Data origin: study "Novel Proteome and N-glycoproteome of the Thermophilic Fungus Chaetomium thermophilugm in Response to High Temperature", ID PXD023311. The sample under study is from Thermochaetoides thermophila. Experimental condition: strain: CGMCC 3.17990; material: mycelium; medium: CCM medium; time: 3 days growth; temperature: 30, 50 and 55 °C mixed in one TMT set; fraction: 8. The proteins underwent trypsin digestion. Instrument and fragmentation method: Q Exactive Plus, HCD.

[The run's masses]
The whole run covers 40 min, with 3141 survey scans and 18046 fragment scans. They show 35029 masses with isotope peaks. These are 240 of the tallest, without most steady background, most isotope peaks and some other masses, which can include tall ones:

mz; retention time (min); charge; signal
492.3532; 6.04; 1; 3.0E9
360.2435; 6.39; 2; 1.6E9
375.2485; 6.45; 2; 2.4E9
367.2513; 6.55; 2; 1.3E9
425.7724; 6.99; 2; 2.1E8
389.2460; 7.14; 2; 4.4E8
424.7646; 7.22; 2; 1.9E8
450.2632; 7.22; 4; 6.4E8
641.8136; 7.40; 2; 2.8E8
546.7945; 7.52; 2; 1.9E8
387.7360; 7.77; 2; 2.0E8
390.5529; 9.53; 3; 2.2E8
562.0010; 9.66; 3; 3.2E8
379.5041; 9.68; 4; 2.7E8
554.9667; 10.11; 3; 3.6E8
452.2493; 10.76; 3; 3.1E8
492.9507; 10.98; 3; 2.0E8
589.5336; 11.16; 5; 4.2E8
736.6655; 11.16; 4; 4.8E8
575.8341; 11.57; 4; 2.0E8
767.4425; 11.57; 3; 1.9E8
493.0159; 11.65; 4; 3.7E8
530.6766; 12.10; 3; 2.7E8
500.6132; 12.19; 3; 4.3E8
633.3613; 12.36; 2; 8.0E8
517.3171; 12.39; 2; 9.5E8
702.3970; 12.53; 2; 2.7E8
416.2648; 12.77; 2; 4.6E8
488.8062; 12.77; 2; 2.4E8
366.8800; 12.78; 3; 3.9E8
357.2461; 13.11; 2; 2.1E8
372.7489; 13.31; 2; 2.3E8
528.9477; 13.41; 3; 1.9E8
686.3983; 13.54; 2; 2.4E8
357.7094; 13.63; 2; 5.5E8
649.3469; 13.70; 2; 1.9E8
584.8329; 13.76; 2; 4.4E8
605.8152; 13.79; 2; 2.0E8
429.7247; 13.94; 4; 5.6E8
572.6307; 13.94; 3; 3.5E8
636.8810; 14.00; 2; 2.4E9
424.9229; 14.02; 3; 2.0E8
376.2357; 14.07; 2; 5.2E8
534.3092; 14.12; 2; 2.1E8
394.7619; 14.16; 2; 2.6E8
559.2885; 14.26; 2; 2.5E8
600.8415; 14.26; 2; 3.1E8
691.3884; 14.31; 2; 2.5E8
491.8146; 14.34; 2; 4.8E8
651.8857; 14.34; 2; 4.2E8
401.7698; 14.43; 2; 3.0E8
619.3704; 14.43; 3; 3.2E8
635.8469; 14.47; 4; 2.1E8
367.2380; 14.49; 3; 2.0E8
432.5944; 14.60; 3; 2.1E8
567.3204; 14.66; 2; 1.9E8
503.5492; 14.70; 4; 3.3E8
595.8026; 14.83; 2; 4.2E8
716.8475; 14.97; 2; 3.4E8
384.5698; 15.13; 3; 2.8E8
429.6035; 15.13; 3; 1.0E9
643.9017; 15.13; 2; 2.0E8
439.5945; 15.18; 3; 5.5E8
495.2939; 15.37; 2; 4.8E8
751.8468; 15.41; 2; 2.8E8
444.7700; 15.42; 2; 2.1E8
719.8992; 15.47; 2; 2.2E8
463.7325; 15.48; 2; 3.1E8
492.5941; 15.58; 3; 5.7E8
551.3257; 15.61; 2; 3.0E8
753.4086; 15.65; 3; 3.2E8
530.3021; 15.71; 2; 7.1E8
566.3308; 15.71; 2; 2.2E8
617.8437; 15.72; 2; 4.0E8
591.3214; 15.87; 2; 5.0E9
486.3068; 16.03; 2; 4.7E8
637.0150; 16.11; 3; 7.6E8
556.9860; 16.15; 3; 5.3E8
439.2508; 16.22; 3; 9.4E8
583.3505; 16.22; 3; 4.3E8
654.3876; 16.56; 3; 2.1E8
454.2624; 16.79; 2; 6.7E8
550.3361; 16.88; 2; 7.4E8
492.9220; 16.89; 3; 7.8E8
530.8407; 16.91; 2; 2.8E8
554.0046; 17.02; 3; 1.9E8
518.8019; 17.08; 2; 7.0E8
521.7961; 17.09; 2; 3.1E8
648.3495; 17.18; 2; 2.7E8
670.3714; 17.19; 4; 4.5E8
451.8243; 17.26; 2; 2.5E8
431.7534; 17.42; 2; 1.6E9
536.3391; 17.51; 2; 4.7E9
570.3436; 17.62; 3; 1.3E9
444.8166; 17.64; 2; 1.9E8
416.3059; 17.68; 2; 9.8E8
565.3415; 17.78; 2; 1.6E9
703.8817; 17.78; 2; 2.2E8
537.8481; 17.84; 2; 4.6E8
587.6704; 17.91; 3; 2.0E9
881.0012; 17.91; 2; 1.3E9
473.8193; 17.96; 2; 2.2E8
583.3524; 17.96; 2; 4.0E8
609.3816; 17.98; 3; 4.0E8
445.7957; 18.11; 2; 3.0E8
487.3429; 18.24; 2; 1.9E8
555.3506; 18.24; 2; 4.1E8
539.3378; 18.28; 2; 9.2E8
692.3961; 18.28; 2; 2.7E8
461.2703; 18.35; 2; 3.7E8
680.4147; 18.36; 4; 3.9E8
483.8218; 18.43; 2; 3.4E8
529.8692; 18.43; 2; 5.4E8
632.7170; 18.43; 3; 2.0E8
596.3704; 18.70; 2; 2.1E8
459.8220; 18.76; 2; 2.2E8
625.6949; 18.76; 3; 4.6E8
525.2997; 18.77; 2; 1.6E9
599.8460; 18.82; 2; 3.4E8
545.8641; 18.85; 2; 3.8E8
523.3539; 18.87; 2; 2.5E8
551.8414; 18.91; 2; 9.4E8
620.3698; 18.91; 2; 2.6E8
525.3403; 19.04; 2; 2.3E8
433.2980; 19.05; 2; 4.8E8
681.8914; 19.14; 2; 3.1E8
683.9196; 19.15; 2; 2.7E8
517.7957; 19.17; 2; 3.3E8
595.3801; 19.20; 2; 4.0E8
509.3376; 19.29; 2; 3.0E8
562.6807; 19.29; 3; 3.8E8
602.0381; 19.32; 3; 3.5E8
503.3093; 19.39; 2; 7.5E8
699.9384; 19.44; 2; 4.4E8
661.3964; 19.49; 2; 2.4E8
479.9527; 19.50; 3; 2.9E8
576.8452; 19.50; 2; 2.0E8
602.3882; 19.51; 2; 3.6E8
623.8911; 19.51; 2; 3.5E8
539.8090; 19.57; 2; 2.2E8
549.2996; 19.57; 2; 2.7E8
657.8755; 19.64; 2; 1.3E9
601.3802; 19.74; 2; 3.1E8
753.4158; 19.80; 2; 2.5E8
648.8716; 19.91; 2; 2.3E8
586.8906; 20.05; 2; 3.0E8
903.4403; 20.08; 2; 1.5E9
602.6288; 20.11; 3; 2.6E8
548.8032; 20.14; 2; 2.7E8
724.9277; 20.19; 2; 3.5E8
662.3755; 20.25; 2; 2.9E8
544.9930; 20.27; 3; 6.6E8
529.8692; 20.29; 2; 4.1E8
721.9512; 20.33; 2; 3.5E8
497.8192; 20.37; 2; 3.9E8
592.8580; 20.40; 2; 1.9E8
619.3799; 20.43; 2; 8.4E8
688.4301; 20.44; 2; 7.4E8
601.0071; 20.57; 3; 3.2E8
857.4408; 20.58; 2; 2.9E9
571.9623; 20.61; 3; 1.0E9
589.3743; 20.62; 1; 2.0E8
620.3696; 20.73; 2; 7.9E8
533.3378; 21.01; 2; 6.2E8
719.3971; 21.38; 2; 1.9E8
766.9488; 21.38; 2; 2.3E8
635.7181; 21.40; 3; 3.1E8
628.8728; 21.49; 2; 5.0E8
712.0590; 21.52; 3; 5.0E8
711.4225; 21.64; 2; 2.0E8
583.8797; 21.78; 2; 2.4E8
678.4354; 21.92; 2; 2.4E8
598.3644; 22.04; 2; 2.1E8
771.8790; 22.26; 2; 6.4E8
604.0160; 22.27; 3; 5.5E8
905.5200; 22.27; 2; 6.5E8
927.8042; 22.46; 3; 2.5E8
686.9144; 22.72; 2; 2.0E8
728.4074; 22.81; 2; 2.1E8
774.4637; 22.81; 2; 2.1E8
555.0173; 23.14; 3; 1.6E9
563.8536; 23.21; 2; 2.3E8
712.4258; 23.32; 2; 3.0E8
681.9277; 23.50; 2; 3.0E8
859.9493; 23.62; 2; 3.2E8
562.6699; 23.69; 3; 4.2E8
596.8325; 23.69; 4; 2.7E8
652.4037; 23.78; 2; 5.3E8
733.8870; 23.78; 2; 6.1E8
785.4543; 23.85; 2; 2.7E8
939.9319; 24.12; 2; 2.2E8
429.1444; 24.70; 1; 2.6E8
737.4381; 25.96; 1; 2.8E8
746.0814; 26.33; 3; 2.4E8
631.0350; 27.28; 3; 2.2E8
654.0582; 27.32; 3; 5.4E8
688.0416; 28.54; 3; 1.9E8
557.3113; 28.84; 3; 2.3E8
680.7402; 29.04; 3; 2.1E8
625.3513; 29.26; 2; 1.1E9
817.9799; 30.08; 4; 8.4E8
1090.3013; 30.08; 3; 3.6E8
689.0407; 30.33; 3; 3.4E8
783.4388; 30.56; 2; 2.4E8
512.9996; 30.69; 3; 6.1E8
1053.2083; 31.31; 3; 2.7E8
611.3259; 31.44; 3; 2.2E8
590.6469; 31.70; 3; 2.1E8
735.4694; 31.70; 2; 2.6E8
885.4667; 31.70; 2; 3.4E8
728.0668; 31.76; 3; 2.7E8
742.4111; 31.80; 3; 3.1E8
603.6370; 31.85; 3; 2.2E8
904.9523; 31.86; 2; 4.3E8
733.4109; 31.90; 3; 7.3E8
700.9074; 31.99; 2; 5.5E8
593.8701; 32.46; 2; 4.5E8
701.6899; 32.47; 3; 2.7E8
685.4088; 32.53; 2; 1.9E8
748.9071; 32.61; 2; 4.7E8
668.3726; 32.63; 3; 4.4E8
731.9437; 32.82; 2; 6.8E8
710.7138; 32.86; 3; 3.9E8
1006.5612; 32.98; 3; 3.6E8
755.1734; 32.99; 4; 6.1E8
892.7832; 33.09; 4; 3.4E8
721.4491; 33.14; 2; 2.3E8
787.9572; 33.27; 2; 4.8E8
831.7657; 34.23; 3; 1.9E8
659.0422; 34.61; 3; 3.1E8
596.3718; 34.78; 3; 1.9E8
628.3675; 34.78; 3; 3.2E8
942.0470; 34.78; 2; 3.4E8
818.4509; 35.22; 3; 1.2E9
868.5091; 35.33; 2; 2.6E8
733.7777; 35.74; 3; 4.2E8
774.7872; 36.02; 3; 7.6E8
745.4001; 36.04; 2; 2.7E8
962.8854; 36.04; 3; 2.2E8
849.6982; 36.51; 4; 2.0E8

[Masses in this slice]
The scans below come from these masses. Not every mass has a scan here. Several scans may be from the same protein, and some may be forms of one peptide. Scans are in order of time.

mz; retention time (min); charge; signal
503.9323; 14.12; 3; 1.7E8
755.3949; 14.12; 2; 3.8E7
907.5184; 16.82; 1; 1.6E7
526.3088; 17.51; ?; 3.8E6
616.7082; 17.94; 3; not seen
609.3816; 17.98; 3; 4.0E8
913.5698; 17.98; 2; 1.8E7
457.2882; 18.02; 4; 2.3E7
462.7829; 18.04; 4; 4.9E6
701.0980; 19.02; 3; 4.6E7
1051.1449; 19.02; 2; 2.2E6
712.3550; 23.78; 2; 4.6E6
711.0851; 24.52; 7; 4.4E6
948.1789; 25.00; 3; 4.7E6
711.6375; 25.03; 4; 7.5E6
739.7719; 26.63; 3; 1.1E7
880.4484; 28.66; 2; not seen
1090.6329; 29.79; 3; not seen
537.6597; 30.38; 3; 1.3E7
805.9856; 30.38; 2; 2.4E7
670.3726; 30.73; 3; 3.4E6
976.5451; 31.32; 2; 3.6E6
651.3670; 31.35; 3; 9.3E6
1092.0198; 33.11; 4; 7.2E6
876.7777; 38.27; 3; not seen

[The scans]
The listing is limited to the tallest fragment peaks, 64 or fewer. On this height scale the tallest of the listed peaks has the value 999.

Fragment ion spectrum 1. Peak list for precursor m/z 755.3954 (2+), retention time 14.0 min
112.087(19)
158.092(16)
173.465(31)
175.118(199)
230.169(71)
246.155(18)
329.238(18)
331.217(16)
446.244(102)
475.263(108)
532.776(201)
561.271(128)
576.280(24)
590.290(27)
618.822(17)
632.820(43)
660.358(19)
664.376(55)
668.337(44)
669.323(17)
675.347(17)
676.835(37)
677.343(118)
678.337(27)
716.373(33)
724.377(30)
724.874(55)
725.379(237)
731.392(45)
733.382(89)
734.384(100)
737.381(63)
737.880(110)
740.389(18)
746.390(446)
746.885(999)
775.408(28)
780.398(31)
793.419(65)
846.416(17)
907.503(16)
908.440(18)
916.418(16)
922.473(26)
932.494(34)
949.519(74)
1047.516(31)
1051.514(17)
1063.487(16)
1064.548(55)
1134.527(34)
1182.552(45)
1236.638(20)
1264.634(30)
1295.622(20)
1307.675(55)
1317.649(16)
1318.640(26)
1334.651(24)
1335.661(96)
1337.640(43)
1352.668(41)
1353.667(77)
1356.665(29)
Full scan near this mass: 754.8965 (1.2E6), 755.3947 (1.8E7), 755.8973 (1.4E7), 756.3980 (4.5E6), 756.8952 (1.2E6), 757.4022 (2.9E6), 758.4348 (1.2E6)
Leading candidate: (tmt)-TDDRESFALAR
Confidence in the match: very high
Source protein: Cystathionine beta-synthase (CTHT_0022050, G0S402, Chaetomium thermophilum)
Annotated peaks: {"112.087": "imm. R-NH3", "158.092": "y1-NH3", "175.118": "y1", "230.169": "cleaved tag", "246.155": "y2", "331.217": "b1", "446.244": "b2", "475.263": "y8 2+", "532.776": "y9 2+", "561.271": "b3", "576.280": "b8 2+", "590.290": "y10 2+", "632.820": "b9 2+", "664.376": "y6", "668.337": "b10 2+", "746.390": "p-H2O 2+", "746.885": "p-NH3 2+", "775.408": "y7-H2O", "793.419": "y7", "846.416": "b5", "916.418": "b6-NH3", "932.494": "y8-NH3", "949.519": "y8", "1047.516": "y9-NH3", "1063.487": "b7-NH3", "1064.548": "y9", "1134.527": "b8-NH3", "1236.638": "a9", "1264.634": "b9", "1307.675": "a10", "1317.649": "b10-H2O", "1318.640": "b10-NH3", "1335.661": "b10"}
Probably mixed in: (tmt)-VMEAAPPEQGPR (2+, m/z 755.90): b4 660.358, b5 731.392, y7 780.398, y9 922.473, y10 1051.514, y11 1182.552

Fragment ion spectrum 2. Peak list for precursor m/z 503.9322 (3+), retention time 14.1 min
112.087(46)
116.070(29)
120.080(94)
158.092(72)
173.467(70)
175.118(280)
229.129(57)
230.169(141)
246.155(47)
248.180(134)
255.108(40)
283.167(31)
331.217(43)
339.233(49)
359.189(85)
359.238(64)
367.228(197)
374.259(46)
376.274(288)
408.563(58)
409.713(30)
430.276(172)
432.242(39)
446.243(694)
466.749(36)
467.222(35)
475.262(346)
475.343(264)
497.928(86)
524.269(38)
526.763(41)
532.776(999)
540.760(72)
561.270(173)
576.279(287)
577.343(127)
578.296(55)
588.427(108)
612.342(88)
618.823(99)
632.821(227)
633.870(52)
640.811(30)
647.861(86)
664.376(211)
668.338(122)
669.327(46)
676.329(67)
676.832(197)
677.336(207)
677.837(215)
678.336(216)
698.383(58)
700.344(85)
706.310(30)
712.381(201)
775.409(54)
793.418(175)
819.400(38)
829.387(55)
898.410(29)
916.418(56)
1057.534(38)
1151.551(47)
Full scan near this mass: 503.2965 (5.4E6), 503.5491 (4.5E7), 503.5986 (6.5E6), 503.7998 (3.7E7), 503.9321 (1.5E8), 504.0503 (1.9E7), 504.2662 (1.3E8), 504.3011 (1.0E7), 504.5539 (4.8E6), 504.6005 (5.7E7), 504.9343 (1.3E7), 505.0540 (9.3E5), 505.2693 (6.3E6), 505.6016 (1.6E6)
Same neutral mass as scan 1, in a different charge state and at about the same time. Recurring here: that scan's b9 2+, b10 2+, y1, y2, y6, y7, y8 2+ and y9 2+.
Leading candidate: (tmt)-TDDRESFALAR
Confidence in the match: very high
Source protein: Cystathionine beta-synthase (CTHT_0022050, G0S402, Chaetomium thermophilum)
Annotated peaks: {"112.087": "imm. R-NH3", "120.080": "imm. F", "158.092": "y1-NH3", "175.118": "y1", "229.129": "y2-NH3", "230.169": "cleaved tag", "246.155": "y2", "331.217": "b1", "359.189": "b4 2+", "359.238": "y3", "430.276": "y4", "446.243": "b2", "466.749": "y8-NH3 2+", "467.222": "b6 2+", "475.262": "y8 2+", "497.928": "p-H2O 3+", "532.776": "y9 2+", "540.760": "b7 2+", "561.270": "b3", "576.279": "b8 2+", "577.343": "y5", "632.821": "b9 2+", "664.376": "y6", "668.338": "b10 2+", "700.344": "b4-NH3", "775.409": "y7-H2O", "793.418": "y7", "829.387": "b5-NH3", "916.418": "b6-NH3", "1151.551": "b8"}

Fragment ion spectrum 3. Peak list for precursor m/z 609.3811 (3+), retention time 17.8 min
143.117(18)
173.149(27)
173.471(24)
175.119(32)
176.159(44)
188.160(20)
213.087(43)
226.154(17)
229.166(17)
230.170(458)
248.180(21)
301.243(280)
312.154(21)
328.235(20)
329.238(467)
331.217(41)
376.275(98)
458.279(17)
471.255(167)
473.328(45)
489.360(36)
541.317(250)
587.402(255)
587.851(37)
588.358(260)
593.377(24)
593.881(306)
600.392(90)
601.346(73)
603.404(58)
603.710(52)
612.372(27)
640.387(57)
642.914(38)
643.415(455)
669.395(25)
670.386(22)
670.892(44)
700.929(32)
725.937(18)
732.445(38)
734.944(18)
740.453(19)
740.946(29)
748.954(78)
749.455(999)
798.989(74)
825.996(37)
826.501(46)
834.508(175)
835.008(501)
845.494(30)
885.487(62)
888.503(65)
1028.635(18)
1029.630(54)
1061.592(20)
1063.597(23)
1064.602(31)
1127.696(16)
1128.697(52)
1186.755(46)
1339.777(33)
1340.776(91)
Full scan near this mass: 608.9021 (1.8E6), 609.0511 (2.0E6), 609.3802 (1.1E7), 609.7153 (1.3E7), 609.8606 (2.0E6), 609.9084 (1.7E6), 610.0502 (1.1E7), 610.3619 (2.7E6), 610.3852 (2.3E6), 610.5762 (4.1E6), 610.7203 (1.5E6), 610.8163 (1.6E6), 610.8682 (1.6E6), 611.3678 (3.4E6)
Leading candidate: (tmt)-VPDVPK(tmt)ENLK(tmt)
Confidence in the match: very high
Source protein: Putative Co-chaperone protein (CTHT_0005590, G0RY65, Chaetomium thermophilum)
Annotated peaks: {"213.087": "PD internal", "230.170": "cleaved tag", "301.243": "a1", "312.154": "PDV internal", "329.238": "b1", "376.275": "y1", "489.360": "y2", "541.317": "b3", "593.881": "y6 2+", "601.346": "K(tmt)EN internal", "603.404": "y3", "603.710": "p-NH3 3+", "612.372": "b7 2+", "640.387": "b4", "643.415": "y7 2+", "669.395": "b8 2+", "700.929": "y8 2+", "725.937": "b9 2+", "732.445": "y4", "740.453": "y9-H2O 2+", "740.946": "y9-NH3 2+", "749.455": "y9 2+", "1186.755": "y6"}

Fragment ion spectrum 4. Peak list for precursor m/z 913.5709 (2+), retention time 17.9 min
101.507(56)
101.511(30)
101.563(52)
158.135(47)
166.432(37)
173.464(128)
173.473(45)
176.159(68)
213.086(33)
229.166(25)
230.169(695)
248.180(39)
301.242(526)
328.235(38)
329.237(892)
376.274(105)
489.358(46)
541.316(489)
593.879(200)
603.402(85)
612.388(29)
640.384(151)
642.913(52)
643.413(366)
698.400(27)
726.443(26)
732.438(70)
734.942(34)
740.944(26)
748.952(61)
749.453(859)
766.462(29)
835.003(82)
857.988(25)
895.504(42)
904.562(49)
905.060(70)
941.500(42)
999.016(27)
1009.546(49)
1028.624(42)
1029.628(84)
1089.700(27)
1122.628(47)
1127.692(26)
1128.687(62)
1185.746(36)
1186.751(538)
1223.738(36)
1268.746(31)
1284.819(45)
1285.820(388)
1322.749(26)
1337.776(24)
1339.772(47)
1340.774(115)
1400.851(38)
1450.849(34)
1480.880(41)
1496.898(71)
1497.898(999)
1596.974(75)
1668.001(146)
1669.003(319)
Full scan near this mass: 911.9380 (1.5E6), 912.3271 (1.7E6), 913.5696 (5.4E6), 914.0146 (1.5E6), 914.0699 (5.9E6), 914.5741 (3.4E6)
The same neutral mass as scan 3, in a different charge state and at about the same time. Recurring here: scan 3's y1, y2, y3, y4, y6, y6 2+, y7 2+ and y9 2+.
Leading candidate: (tmt)-VPDVPK(tmt)ENLK(tmt)
Confidence in the match: very high
Source protein: Putative Co-chaperone protein (CTHT_0005590, G0RY65, Chaetomium thermophilum)
Annotated peaks: {"213.086": "PD internal", "230.169": "cleaved tag", "301.242": "a1", "329.237": "b1", "376.274": "y1", "489.358": "y2", "541.316": "b3", "593.879": "y6 2+", "603.402": "y3", "612.388": "a4", "640.384": "b4", "643.413": "y7 2+", "698.400": "PK(tmt)EN internal", "732.438": "y4", "740.944": "y9-NH3 2+", "749.453": "y9 2+", "766.462": "PDVPK(tmt) internal", "895.504": "PDVPK(tmt)E internal", "904.562": "p-H2O 2+", "905.060": "p-NH3 2+", "1089.700": "y5", "1186.751": "y6", "1223.738": "b7", "1285.820": "y7", "1337.776": "b8", "1400.851": "y8", "1450.849": "b9", "1480.880": "y9-NH3", "1497.898": "y9"}

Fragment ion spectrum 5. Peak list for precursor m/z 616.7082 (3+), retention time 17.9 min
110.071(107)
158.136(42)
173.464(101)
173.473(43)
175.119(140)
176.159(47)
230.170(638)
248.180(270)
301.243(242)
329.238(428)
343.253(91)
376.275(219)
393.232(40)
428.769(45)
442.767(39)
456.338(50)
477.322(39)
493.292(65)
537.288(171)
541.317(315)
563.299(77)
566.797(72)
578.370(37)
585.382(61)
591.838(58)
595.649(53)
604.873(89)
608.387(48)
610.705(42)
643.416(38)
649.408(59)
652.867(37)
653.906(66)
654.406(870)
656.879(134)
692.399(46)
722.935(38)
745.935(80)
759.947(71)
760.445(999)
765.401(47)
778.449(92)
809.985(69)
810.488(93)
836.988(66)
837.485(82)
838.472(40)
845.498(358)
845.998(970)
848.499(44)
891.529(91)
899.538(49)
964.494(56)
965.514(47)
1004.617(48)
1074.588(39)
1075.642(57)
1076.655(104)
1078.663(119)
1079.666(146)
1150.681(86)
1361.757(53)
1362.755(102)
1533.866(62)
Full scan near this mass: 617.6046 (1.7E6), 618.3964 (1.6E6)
Leading candidate: (tmt)-VPDVPK(tmt)ENLK(tmt) with a sodium ion in place of a proton (+21.982 Da) (unlocalised)
Confidence in the match: very low
Source protein: Putative Co-chaperone protein (CTHT_0005590, G0RY65, Chaetomium thermophilum), if the peptide is right
Annotated peaks: {"230.170": "cleaved tag", "301.243": "a1", "329.238": "b1", "376.275": "y1", "541.317": "b3", "604.873": "y6 2+", "610.705": "p-H2O 3+", "654.406": "y7 2+", "760.445": "y9 2+"}

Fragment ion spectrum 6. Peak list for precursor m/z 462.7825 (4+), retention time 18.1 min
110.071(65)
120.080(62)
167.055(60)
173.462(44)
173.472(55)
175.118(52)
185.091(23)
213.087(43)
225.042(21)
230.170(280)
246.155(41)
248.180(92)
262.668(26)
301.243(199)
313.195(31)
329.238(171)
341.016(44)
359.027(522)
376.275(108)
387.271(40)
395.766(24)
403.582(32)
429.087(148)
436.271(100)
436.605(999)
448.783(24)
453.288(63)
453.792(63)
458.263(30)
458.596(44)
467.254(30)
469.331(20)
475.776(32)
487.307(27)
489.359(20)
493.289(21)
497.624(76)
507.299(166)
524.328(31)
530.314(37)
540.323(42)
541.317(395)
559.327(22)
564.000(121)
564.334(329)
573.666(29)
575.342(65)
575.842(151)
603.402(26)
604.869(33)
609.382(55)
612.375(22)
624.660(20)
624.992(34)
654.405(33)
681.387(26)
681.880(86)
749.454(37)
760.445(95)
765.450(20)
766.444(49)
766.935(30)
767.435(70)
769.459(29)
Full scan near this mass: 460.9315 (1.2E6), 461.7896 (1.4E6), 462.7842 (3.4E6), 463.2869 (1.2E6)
Relative to scan 4, the neutral mass is about 21.97 Da heavier. Shared peaks include that scan's b1, b3, y1, y2 and y3. Shifted by that mass, divided by the ion's charge: scan 4's y6 2+ to 604.869, y7 2+ to 654.405, y9 2+ to 760.445.
Leading candidate: (tmt)-VPDVPK(tmt)ENLK(tmt) and a sodium ion in place of a proton (+21.982 Da), position not fixed by the fragments
Confidence in the match: high
Source protein: Putative Co-chaperone protein (CTHT_0005590, G0RY65, Chaetomium thermophilum)
Annotated peaks: {"230.170": "cleaved tag", "301.243": "a1", "329.238": "b1", "376.275": "y1", "403.582": "y6 3+", "436.605": "y7 3+", "489.359": "y2", "507.299": "y9 3+", "541.317": "b3", "603.402": "y3", "604.869": "y6 2+", "654.405": "y7 2+", "760.445": "y9 2+"}

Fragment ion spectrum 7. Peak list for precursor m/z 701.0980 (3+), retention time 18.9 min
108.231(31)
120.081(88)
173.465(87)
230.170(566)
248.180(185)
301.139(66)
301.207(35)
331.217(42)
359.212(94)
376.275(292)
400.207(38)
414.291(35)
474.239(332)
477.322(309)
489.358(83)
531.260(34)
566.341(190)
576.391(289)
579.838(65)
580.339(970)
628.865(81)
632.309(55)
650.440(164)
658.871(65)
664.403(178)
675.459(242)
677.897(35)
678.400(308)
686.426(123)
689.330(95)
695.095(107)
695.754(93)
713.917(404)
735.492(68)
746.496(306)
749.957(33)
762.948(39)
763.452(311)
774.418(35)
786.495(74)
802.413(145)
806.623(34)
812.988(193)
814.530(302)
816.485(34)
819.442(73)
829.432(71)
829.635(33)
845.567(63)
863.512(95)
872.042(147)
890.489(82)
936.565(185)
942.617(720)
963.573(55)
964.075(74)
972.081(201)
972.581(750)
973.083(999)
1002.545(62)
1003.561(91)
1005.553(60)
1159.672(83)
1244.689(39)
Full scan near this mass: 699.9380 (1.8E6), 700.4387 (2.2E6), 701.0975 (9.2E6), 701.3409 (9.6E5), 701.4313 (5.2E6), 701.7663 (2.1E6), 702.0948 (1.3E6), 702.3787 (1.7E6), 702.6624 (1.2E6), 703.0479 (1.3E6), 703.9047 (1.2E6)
Leading candidate: (tmt)-EDGTGLK(tmt)PVAVVTK(tmt)
Confidence in the match: very high
Source protein: Cystathionine beta-synthase (CTHT_0022050, G0S402, Chaetomium thermophilum)
Annotated peaks: {"230.170": "cleaved tag", "331.217": "a1", "359.212": "b1", "376.275": "y1", "474.239": "b2", "477.322": "y2", "531.260": "b3", "576.391": "y3", "580.339": "b7 2+", "628.865": "b8 2+", "632.309": "b4", "650.440": "y8 2+", "675.459": "y4", "678.400": "b9 2+", "689.330": "b5", "695.095": "p-H2O 3+", "713.917": "b10 2+", "735.492": "y10 2+", "746.496": "y5", "763.452": "b11 2+", "774.418": "a6", "802.413": "b6", "812.988": "b12 2+", "814.530": "y12 2+", "845.567": "y6", "863.512": "b13 2+", "872.042": "y13 2+", "942.617": "y7", "1159.672": "b7"}

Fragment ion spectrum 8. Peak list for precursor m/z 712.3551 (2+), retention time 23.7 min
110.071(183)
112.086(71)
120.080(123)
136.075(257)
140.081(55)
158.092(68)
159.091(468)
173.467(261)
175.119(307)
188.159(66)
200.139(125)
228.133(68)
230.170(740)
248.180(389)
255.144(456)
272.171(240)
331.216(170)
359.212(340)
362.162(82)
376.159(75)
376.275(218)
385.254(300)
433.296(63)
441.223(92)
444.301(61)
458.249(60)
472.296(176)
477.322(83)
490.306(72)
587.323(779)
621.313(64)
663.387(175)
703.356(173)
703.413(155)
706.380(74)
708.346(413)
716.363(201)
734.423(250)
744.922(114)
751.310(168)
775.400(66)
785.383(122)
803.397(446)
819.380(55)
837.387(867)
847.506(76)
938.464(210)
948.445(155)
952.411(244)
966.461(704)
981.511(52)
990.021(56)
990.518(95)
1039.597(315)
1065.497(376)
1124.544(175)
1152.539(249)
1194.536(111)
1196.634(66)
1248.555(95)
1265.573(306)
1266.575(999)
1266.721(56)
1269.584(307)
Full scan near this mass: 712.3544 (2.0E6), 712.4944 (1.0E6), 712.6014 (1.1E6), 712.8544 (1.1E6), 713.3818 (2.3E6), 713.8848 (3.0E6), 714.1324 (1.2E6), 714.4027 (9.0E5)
Leading candidate: (tmt)-ELN(deam)ESYWPR
Confidence in the match: very high
Source protein: Putative Co-chaperone protein (CTHT_0005590, G0RY65, Chaetomium thermophilum)
Annotated peaks: {"112.086": "imm. R-NH3", "136.075": "imm. Y", "158.092": "y1-NH3", "159.091": "imm. W", "175.119": "y1", "230.170": "cleaved tag", "255.144": "y2-NH3", "272.171": "y2", "331.216": "a1", "359.212": "b1", "441.223": "y3-NH3", "444.301": "a2", "458.249": "y3", "472.296": "b2", "587.323": "b3", "621.313": "y4", "703.356": "p-H2O 2+", "708.346": "y5", "716.363": "b4", "775.400": "a5", "785.383": "b5-H2O", "803.397": "b5", "819.380": "y6-H2O", "837.387": "y6", "938.464": "a6", "948.445": "b6-H2O", "952.411": "y7", "966.461": "b6", "1065.497": "y8", "1124.544": "a7", "1152.539": "b7"}

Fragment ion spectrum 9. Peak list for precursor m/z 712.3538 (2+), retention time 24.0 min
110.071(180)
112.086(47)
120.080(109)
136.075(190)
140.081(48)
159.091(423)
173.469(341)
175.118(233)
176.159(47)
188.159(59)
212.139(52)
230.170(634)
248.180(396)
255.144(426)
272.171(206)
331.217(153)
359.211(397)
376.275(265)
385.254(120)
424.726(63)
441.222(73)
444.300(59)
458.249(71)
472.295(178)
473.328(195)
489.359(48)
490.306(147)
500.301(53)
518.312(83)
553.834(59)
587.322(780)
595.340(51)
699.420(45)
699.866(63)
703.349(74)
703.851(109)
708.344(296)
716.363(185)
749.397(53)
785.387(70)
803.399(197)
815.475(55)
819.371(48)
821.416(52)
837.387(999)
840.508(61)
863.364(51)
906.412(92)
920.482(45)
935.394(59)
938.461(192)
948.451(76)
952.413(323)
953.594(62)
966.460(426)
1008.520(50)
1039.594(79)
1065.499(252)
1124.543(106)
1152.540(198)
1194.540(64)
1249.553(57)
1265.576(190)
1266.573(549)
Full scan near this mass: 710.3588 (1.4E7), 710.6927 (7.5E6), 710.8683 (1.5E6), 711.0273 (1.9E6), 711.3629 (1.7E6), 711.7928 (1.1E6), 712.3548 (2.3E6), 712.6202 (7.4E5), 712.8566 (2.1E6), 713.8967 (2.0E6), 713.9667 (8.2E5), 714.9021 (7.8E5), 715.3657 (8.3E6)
The same precursor as scan 8 and at about the same time. Shared peaks include that scan's b7, y1, y2, y3, y5, y6, y7 and y8.
Leading candidate: (tmt)-ELN(deam)ESYWPR
Confidence in the match: very high
Source protein: Putative Co-chaperone protein (CTHT_0005590, G0RY65, Chaetomium thermophilum)
Annotated peaks: {"112.086": "imm. R-NH3", "136.075": "imm. Y", "159.091": "imm. W", "175.118": "y1", "230.170": "cleaved tag", "255.144": "y2-NH3", "272.171": "y2", "331.217": "a1", "359.211": "b1", "441.222": "y3-NH3", "444.300": "a2", "458.249": "y3", "472.295": "b2", "587.322": "b3", "703.349": "p-H2O 2+", "703.851": "p-H2O 2+ isotope", "708.344": "y5", "716.363": "b4", "785.387": "b5-H2O", "803.399": "b5", "819.371": "y6-H2O", "837.387": "y6", "935.394": "y7-NH3", "938.461": "a6", "948.451": "b6-H2O", "952.413": "y7", "966.460": "b6", "1065.499": "y8", "1124.543": "a7", "1152.540": "b7"}

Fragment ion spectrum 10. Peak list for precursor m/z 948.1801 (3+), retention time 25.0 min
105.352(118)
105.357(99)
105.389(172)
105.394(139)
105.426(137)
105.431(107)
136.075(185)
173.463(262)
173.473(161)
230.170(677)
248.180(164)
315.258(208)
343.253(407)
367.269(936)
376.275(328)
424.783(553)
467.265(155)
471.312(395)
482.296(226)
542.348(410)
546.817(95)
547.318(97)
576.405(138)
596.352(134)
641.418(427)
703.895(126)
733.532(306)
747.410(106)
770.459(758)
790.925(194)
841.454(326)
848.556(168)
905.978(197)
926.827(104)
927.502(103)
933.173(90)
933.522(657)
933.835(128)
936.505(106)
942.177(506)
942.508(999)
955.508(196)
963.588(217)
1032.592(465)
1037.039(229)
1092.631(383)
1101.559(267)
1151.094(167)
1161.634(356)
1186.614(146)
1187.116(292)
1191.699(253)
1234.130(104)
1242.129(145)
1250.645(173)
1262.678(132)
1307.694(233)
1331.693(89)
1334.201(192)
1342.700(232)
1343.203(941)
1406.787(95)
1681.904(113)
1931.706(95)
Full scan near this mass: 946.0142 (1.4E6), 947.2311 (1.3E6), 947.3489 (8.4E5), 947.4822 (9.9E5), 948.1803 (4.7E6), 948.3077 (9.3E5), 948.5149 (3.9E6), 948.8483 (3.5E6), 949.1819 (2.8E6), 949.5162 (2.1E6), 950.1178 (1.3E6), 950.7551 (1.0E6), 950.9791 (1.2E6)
Leading candidate: (tmt)-LQAVEYVETSSSQVEDDK(tmt)K(tmt)
Confidence in the match: very high
Source protein: Grh/CP2 DB domain-containing protein (CTHT_0017400, G0S2J0, Chaetomium thermophilum)
Annotated peaks: {"136.075": "imm. Y", "230.170": "cleaved tag", "315.258": "a1", "343.253": "b1", "367.269": "y2 2+", "376.275": "y1", "424.783": "y3 2+", "471.312": "b2", "482.296": "y4 2+", "542.348": "b3", "546.817": "y5 2+", "547.318": "y5 2+ isotope", "596.352": "y6 2+", "641.418": "b4", "703.895": "y8 2+", "733.532": "y2", "747.410": "y9 2+", "770.459": "b5", "790.925": "y10 2+", "841.454": "y11 2+", "848.556": "y3", "905.978": "y12 2+", "933.522": "b6", "942.177": "p-H2O 3+", "942.508": "p-NH3 3+", "955.508": "y13 2+", "963.588": "y4", "1032.592": "b7", "1037.039": "y14 2+", "1092.631": "y5", "1101.559": "y15 2+", "1151.094": "y16 2+", "1161.634": "b8", "1186.614": "y17 2+", "1187.116": "y17 2+ isotope", "1191.699": "y6", "1234.130": "b18 2+", "1242.129": "y18-NH3 2+", "1250.645": "y18 2+", "1262.678": "b9", "1331.693": "b10-H2O", "1406.787": "y8", "1681.904": "y11"}

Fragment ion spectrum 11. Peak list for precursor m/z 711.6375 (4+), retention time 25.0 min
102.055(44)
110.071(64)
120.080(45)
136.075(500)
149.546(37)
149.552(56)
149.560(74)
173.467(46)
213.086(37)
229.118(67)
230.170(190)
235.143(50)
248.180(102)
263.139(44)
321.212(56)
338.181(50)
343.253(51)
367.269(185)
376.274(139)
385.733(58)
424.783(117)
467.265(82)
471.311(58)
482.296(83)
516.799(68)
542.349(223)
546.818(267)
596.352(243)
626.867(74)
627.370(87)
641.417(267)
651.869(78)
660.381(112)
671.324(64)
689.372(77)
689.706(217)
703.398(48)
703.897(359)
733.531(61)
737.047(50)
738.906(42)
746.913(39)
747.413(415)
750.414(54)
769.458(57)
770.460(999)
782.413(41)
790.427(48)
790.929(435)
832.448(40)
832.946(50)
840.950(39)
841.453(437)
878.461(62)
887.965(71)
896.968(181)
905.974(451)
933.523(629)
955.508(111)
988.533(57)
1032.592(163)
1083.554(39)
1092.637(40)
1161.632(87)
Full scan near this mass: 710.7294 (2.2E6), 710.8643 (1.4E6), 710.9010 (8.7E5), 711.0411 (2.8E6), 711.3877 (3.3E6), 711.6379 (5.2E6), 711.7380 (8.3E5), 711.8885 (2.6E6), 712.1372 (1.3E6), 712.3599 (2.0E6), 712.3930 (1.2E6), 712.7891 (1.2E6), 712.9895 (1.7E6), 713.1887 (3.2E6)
Leading candidate: (tmt)-LQAVEYVETSSSQVEDDK(tmt)K(tmt) with an M+1 precursor
Confidence in the match: very high
Source protein: Grh/CP2 DB domain-containing protein (CTHT_0017400, G0S2J0, Chaetomium thermophilum)
Annotated peaks: {"102.055": "imm. E", "136.075": "imm. Y", "229.118": "VE internal", "230.170": "cleaved tag", "235.143": "YV-CO internal", "263.139": "YV internal", "343.253": "b1", "367.269": "y2 2+", "376.274": "y1", "424.783": "y3 2+", "471.311": "b2", "482.296": "y4 2+", "542.349": "b3", "546.818": "y5 2+", "596.352": "y6 2+", "641.417": "b4", "651.869": "y7-NH3 2+", "660.381": "y7 2+", "703.897": "y8 2+", "733.531": "y2", "738.906": "y9-NH3 2+", "747.413": "y9 2+", "770.460": "b5", "782.413": "y10-NH3 2+", "790.929": "y10 2+", "832.448": "y11-H2O 2+", "832.946": "y11-NH3 2+", "841.453": "y11 2+", "896.968": "y12-H2O 2+", "905.974": "y12 2+", "933.523": "b6", "955.508": "y13 2+", "1032.592": "b7", "1092.637": "y5", "1161.632": "b8"}

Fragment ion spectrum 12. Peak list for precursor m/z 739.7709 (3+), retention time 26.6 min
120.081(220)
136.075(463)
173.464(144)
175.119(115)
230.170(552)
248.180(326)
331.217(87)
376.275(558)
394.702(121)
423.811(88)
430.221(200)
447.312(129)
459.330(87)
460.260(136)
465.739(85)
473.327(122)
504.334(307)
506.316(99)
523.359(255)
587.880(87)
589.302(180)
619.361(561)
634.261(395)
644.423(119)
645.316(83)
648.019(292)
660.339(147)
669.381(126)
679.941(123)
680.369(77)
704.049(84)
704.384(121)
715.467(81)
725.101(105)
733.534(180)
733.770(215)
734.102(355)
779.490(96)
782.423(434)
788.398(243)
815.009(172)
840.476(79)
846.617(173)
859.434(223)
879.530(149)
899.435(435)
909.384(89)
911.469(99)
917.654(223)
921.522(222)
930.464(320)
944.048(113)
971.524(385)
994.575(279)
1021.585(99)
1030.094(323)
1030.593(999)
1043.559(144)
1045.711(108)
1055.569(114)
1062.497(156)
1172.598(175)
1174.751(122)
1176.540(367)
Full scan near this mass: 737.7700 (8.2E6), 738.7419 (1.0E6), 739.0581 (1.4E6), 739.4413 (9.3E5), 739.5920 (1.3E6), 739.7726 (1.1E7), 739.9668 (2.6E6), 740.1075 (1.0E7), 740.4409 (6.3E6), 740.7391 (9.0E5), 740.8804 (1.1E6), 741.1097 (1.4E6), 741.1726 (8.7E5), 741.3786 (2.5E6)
Leading candidate: (tmt)-TEEAQAALEQALK(tmt)K(tmt)
Confidence in the match: very high
Source protein: Coatomer subunit epsilon (CTHT_0052450, G0SDN9, Chaetomium thermophilum)
Annotated peaks: {"230.170": "cleaved tag", "331.217": "b1", "376.275": "y1", "423.811": "y3 2+", "459.330": "y4 2+", "460.260": "b2", "523.359": "y5 2+", "587.880": "y6 2+", "589.302": "b3", "644.423": "y7 2+", "660.339": "b4", "679.941": "y8 2+", "715.467": "y9 2+", "733.534": "y2", "733.770": "p-H2O 3+", "734.102": "p-NH3 3+", "779.490": "y10 2+", "788.398": "b5", "815.009": "y11 2+", "846.617": "y3", "859.434": "b6", "879.530": "y12 2+", "917.654": "y4", "921.522": "b13 2+", "930.464": "b7", "944.048": "y13 2+", "1043.559": "b8", "1045.711": "y5", "1172.598": "b9", "1174.751": "y6"}

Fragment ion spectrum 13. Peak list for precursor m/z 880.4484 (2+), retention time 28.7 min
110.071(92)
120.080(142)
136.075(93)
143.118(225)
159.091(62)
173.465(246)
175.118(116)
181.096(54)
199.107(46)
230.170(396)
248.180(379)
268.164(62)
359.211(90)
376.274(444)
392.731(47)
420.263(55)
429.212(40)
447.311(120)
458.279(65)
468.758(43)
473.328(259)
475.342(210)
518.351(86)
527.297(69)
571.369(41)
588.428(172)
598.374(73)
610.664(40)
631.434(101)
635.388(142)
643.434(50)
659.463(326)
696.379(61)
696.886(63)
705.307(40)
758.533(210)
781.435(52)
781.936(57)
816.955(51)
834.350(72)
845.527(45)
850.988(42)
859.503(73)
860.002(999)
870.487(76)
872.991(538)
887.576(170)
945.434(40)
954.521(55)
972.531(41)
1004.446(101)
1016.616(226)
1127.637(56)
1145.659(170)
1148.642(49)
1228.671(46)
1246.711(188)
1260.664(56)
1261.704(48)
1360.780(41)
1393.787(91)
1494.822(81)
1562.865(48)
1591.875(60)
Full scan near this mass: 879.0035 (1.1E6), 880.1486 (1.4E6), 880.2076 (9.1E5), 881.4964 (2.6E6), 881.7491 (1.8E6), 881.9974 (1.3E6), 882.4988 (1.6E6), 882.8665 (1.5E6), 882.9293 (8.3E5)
Leading candidate: not identified

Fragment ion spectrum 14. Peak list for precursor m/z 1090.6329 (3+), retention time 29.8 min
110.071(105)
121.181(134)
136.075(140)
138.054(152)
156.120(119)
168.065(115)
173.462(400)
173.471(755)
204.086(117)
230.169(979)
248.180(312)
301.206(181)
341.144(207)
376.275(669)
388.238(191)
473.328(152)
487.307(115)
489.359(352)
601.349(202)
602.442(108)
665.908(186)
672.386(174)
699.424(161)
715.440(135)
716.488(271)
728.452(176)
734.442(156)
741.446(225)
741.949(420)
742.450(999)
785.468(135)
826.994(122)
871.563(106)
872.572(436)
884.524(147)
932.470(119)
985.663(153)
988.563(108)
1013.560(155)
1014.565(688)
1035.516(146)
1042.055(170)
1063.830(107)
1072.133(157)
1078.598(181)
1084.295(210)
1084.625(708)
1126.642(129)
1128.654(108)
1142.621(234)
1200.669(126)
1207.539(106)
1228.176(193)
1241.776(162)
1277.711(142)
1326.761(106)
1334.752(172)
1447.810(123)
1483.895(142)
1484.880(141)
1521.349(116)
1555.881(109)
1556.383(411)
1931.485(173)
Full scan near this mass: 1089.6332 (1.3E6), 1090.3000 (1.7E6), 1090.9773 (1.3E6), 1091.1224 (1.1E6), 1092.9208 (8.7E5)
Leading candidate: unassigned
A peptide near this m/z would explain some peaks: (tmt)-ASVNALNNLK(tmt)PANFDQQLGVNIIK(tmt) (3+, m/z 1090.30): y1 376.275, b2 388.238, b3 487.307, y2 489.359, b4 601.349, y3 602.442, b5 672.386, y4 716.488, b6 785.468, y6 872.572, y7 985.663, b8 1013.560, b9 1126.642, y9 1241.776, b10 1483.895

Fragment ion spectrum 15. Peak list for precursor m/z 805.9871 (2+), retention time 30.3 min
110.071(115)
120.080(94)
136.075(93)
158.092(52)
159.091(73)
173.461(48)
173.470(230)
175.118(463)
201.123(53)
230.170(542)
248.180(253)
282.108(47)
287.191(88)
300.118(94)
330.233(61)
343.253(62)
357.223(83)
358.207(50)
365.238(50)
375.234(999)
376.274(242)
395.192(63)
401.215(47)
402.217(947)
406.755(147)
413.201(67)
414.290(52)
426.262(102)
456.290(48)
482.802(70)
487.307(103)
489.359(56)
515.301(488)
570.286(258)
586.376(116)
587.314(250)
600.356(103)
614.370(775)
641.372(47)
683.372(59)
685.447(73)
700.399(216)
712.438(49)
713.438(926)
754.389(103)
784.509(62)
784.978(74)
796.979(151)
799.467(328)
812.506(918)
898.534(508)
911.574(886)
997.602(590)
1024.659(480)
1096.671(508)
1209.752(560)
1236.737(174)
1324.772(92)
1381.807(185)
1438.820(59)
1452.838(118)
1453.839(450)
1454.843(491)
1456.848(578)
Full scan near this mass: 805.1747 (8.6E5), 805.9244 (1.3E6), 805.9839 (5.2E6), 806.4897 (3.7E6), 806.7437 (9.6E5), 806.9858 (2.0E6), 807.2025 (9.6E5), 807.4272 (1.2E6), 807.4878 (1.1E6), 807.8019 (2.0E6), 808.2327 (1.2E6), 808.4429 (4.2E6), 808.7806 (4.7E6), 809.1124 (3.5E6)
Leading candidate: (tmt)-GDIVVVVLPDSIR
Confidence in the match: very high
Source protein: Cystathionine beta-synthase (CTHT_0022050, G0S402, Chaetomium thermophilum)
Annotated peaks: {"158.092": "y1-NH3", "175.118": "y1", "201.123": "SI internal", "230.170": "cleaved tag", "282.108": "PDS-H2O internal", "287.191": "b1", "300.118": "PDS internal", "357.223": "y3-H2O", "358.207": "y3-NH3", "375.234": "y3", "402.217": "b2", "413.201": "LPDS internal", "487.307": "a3", "515.301": "b3", "570.286": "y5-NH3", "586.376": "a4", "587.314": "y5", "614.370": "b4", "683.372": "y6-NH3", "685.447": "a5", "700.399": "y6", "713.438": "b5", "784.509": "a6", "796.979": "p-H2O 2+", "799.467": "y7", "812.506": "b6", "898.534": "y8", "911.574": "b7", "997.602": "y9", "1024.659": "b8", "1096.671": "y10", "1209.752": "y11", "1236.737": "b10", "1324.772": "y12"}

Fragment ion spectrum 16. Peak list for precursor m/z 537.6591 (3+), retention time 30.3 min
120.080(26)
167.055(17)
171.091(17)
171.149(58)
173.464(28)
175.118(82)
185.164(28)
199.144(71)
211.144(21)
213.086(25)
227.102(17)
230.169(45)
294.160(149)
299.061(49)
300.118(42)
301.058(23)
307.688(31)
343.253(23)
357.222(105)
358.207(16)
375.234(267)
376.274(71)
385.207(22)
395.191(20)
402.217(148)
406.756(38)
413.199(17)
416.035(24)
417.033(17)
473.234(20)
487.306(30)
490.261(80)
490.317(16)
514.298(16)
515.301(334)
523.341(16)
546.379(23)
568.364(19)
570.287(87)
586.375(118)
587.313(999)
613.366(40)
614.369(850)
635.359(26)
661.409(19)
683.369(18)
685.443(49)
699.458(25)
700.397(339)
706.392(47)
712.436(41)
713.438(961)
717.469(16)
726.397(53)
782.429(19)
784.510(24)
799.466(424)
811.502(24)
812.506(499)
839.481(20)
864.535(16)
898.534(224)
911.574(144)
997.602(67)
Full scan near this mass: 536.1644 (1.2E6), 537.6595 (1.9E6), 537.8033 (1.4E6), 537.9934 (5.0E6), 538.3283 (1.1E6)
The same neutral mass as scan 15, at another charge and at about the same time. Recurring here: scan 15's b7, y1, y3, y5, y6, y7, y8 and y9.
Leading candidate: (tmt)-GDIVVVVLPDSIR
Confidence in the match: very high
Source protein: Cystathionine beta-synthase (CTHT_0022050, G0S402, Chaetomium thermophilum)
Annotated peaks: {"171.149": "VV-CO internal", "175.118": "y1", "199.144": "VV internal", "211.144": "LP internal", "213.086": "PD internal", "230.169": "cleaved tag", "294.160": "y5 2+", "300.118": "PDS internal", "357.222": "y3-H2O", "358.207": "y3-NH3", "375.234": "y3", "402.217": "b2", "413.199": "LPDS internal", "473.234": "y4-NH3", "487.306": "a3", "490.261": "y4", "515.301": "b3", "570.287": "y5-NH3", "586.375": "a4", "587.313": "y5", "614.369": "b4", "683.369": "y6-NH3", "685.443": "a5", "700.397": "y6", "713.438": "b5", "784.510": "a6", "799.466": "y7", "812.506": "b6", "898.534": "y8", "911.574": "b7", "997.602": "y9"}

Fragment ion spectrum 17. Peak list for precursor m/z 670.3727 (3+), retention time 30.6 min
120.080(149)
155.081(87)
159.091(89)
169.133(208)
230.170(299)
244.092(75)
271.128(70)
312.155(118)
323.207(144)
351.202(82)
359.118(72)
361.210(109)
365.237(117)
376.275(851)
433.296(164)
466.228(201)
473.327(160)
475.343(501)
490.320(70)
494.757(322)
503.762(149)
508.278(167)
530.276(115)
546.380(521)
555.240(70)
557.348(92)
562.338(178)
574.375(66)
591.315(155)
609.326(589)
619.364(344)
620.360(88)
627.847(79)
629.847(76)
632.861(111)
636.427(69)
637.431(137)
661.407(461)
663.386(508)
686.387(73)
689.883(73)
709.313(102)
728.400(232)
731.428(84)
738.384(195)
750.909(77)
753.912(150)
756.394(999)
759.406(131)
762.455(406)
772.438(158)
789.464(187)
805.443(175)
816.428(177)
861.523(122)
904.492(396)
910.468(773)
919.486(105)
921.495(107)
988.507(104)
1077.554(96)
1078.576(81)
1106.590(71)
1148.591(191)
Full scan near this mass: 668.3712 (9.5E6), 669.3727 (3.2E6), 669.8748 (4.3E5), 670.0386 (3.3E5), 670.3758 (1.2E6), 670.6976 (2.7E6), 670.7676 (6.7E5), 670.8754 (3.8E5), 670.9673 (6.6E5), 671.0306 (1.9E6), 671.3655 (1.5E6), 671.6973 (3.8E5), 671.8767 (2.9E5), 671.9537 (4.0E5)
Leading candidate: (tmt)-FLEWNSAAVVTE(cam)K(tmt)
Confidence in the match: high
Source protein: Cystathionine beta-synthase (CTHT_0022050, G0S402, Chaetomium thermophilum)
Annotated peaks: {"120.080": "imm. F", "159.091": "imm. W", "230.170": "cleaved tag", "376.275": "y1", "490.320": "b2", "562.338": "y2", "619.364": "b3", "663.386": "y3", "762.455": "y4", "805.443": "b4", "861.523": "y5", "919.486": "b5", "988.507": "b6-H2O", "1077.554": "b7", "1148.591": "b8"}

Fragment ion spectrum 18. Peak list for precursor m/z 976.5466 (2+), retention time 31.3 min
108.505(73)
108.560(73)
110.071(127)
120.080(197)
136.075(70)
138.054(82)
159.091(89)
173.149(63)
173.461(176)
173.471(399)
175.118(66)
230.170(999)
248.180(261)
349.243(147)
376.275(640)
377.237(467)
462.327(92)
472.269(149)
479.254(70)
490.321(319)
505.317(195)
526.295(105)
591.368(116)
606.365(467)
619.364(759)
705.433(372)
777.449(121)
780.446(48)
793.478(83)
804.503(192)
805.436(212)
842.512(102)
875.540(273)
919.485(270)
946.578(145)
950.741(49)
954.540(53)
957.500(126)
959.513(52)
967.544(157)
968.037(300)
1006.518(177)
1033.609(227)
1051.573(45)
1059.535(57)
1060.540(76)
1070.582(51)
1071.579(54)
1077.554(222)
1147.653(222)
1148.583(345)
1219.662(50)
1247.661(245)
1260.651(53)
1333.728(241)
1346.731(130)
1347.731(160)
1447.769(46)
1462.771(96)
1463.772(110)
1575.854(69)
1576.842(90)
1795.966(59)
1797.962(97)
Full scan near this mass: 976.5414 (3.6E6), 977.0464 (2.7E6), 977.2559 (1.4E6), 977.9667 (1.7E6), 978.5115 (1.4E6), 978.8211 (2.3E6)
Against scan 17, this peptide measures about 57.02 Da lighter. Recurring here: scan 17's b2, b3, b4, b5, b7, b8 and y1. Shifted by that mass: that scan's y2 to 505.317, y3 to 606.365, y4 to 705.433, y5 to 804.503.
Leading candidate: (tmt)-FLEWNSAAVVTEK(tmt)
Confidence in the match: very high
Source protein: Cystathionine beta-synthase (CTHT_0022050, G0S402, Chaetomium thermophilum)
Annotated peaks: {"120.080": "imm. F", "159.091": "imm. W", "230.170": "cleaved tag", "349.243": "a1", "376.275": "y1", "377.237": "b1", "462.327": "a2", "490.321": "b2", "505.317": "y2", "591.368": "a3", "606.365": "y3", "619.364": "b3", "705.433": "y4", "777.449": "a4", "804.503": "y5", "805.436": "b4", "875.540": "y6", "919.485": "b5", "946.578": "y7", "967.544": "p-H2O 2+", "968.037": "p-NH3 2+", "1006.518": "b6", "1033.609": "y8", "1059.535": "b7-H2O", "1077.554": "b7", "1147.653": "y9", "1148.583": "b8", "1219.662": "a9", "1247.661": "b9", "1333.728": "y10", "1346.731": "b10", "1347.731": "b10 isotope", "1447.769": "b11", "1462.771": "y11", "1463.772": "y11 isotope", "1575.854": "y12"}

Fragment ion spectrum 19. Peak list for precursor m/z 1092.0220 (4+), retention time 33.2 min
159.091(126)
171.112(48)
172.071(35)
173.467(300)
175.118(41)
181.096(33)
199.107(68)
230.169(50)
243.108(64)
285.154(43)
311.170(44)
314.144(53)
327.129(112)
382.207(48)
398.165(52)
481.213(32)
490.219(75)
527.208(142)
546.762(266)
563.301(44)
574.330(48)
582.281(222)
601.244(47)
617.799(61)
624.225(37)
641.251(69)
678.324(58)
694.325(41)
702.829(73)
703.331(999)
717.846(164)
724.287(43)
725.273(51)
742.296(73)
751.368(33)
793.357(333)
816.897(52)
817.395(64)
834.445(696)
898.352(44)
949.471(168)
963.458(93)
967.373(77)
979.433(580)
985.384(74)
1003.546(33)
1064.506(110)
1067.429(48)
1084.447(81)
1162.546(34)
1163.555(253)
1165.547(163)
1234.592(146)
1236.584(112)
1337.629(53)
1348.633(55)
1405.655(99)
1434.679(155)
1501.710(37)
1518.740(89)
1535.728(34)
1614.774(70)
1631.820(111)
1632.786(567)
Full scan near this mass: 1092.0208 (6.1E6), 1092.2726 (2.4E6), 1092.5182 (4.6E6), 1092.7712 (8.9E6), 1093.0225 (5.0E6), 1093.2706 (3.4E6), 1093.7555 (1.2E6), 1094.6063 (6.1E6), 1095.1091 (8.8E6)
Leading candidate: (tmt)-FADDDWLAANGLLPNDAENTSSSVPTPTATDDPYGGATIR
Confidence in the match: very high
Source protein: Cystathionine beta-synthase (CTHT_0022050, G0S402, Chaetomium thermophilum)
Annotated peaks: {"159.091": "imm. W", "171.112": "GL internal", "172.071": "NG internal", "175.118": "y1", "181.096": "PT-H2O internal", "199.107": "PT internal", "230.169": "cleaved tag", "243.108": "ANG internal", "285.154": "NGL internal", "314.144": "AANG internal", "327.129": "PND internal", "398.165": "PNDA internal", "527.208": "PNDAE internal", "563.301": "b3", "574.330": "y6", "601.244": "PTATDD internal", "641.251": "PNDAEN internal", "678.324": "b4", "717.846": "y14 2+", "793.357": "b5", "816.897": "y16 2+", "817.395": "y16 2+ isotope", "834.445": "y8", "949.471": "y9", "979.433": "b6", "1064.506": "y10", "1163.555": "b8", "1165.547": "y11", "1234.592": "b9", "1236.584": "y12", "1337.629": "y13", "1348.633": "b10", "1405.655": "b11", "1434.679": "y14", "1501.710": "b12-NH3", "1518.740": "b12", "1535.728": "y15", "1631.820": "b13", "1632.786": "y16"}

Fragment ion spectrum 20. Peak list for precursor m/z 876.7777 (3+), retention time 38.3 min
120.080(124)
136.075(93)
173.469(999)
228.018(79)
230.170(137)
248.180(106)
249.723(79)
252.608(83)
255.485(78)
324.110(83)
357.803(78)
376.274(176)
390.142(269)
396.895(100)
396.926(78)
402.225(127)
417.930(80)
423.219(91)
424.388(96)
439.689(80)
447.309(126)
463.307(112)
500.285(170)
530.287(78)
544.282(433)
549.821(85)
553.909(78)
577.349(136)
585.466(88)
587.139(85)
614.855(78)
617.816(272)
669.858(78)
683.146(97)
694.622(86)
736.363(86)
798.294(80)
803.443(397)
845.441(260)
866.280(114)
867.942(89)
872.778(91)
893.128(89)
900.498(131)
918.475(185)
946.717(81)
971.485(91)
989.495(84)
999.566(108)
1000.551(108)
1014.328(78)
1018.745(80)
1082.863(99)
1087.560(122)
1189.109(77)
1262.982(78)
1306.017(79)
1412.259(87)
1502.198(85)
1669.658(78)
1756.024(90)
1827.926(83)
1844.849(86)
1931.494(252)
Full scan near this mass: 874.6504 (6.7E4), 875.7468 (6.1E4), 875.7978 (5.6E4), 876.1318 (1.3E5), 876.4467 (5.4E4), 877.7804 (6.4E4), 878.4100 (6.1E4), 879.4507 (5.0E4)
Leading candidate: (tmt)-TYHVDLEFYAEIDPENSK(tmt)
Confidence in the match: high
Source protein: Putative Co-chaperone protein (CTHT_0005590, G0RY65, Chaetomium thermophilum)
Annotated peaks: {"120.080": "imm. F", "136.075": "imm. Y", "230.170": "cleaved tag", "376.274": "y1", "402.225": "y5 2+", "423.219": "b5 2+", "463.307": "y2", "544.282": "b7 2+", "577.349": "y3", "617.816": "b8 2+", "803.443": "y5", "918.475": "y6", "1087.560": "b7"}

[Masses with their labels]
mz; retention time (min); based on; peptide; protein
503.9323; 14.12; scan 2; (tmt)-TDDRESFALAR; Cystathionine beta-synthase (G0S402)
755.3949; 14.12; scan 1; (tmt)-TDDRESFALAR; Cystathionine beta-synthase (G0S402)
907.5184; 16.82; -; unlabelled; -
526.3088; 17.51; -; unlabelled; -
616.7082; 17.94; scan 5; (tmt)-VPDVPK(tmt)ENLK(tmt) and a sodium ion in place of a proton (+21.982 Da), position not fixed by the fragments (only a guess); Putative Co-chaperone protein (G0RY65), if the peptide is right
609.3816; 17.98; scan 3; (tmt)-VPDVPK(tmt)ENLK(tmt); Putative Co-chaperone protein (G0RY65)
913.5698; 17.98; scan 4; (tmt)-VPDVPK(tmt)ENLK(tmt); Putative Co-chaperone protein (G0RY65)
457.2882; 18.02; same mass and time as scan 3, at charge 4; (tmt)-VPDVPK(tmt)ENLK(tmt); Putative Co-chaperone protein (G0RY65)
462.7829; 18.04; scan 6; (tmt)-VPDVPK(tmt)ENLK(tmt) with a sodium ion in place of a proton (+21.982 Da) (unlocalised); Putative Co-chaperone protein (G0RY65)
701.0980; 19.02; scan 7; (tmt)-EDGTGLK(tmt)PVAVVTK(tmt); Cystathionine beta-synthase (G0S402)
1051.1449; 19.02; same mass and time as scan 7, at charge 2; (tmt)-EDGTGLK(tmt)PVAVVTK(tmt); Cystathionine beta-synthase (G0S402)
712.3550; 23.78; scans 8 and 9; (tmt)-ELN(deam)ESYWPR; Putative Co-chaperone protein (G0RY65)
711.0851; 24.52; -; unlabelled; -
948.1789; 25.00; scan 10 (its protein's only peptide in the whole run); (tmt)-LQAVEYVETSSSQVEDDK(tmt)K(tmt); Grh/CP2 DB domain-containing protein (G0S2J0) (rests on one peptide)
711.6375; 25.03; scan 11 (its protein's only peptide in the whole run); (tmt)-LQAVEYVETSSSQVEDDK(tmt)K(tmt) with an M+1 precursor; Grh/CP2 DB domain-containing protein (G0S2J0) (rests on one peptide)
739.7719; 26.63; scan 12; (tmt)-TEEAQAALEQALK(tmt)K(tmt); Coatomer subunit epsilon (G0SDN9)
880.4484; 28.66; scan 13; unlabelled; -
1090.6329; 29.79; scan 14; unlabelled; -
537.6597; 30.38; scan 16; (tmt)-GDIVVVVLPDSIR; Cystathionine beta-synthase (G0S402)
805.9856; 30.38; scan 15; (tmt)-GDIVVVVLPDSIR; Cystathionine beta-synthase (G0S402)
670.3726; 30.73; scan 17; (tmt)-FLEWNSAAVVTE(cam)K(tmt); Cystathionine beta-synthase (G0S402)
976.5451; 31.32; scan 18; (tmt)-FLEWNSAAVVTEK(tmt); Cystathionine beta-synthase (G0S402)
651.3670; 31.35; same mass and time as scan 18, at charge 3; (tmt)-FLEWNSAAVVTEK(tmt); Cystathionine beta-synthase (G0S402)
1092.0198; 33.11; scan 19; (tmt)-FADDDWLAANGLLPNDAENTSSSVPTPTATDDPYGGATIR; Cystathionine beta-synthase (G0S402)
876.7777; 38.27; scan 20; (tmt)-TYHVDLEFYAEIDPENSK(tmt); Putative Co-chaperone protein (G0RY65)

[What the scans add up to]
- Scans 1, 2, 7, 15, 16, 17, 18 and 19: 5 peptides of Cystathionine beta-synthase (CTHT_0022050, G0S402, Chaetomium thermophilum). These scans cover residues 272-282, 315-327, 333-372, 492-504 and 506-519 of its 532 residues.
- Scans 3, 4, 6, 8, 9 and 20: 3 peptides of Putative Co-chaperone protein (CTHT_0005590, G0RY65, Chaetomium thermophilum). These scans cover residues 32-41, 61-78 and 94-102 of its 209 residues. Scan 5 may belong here too.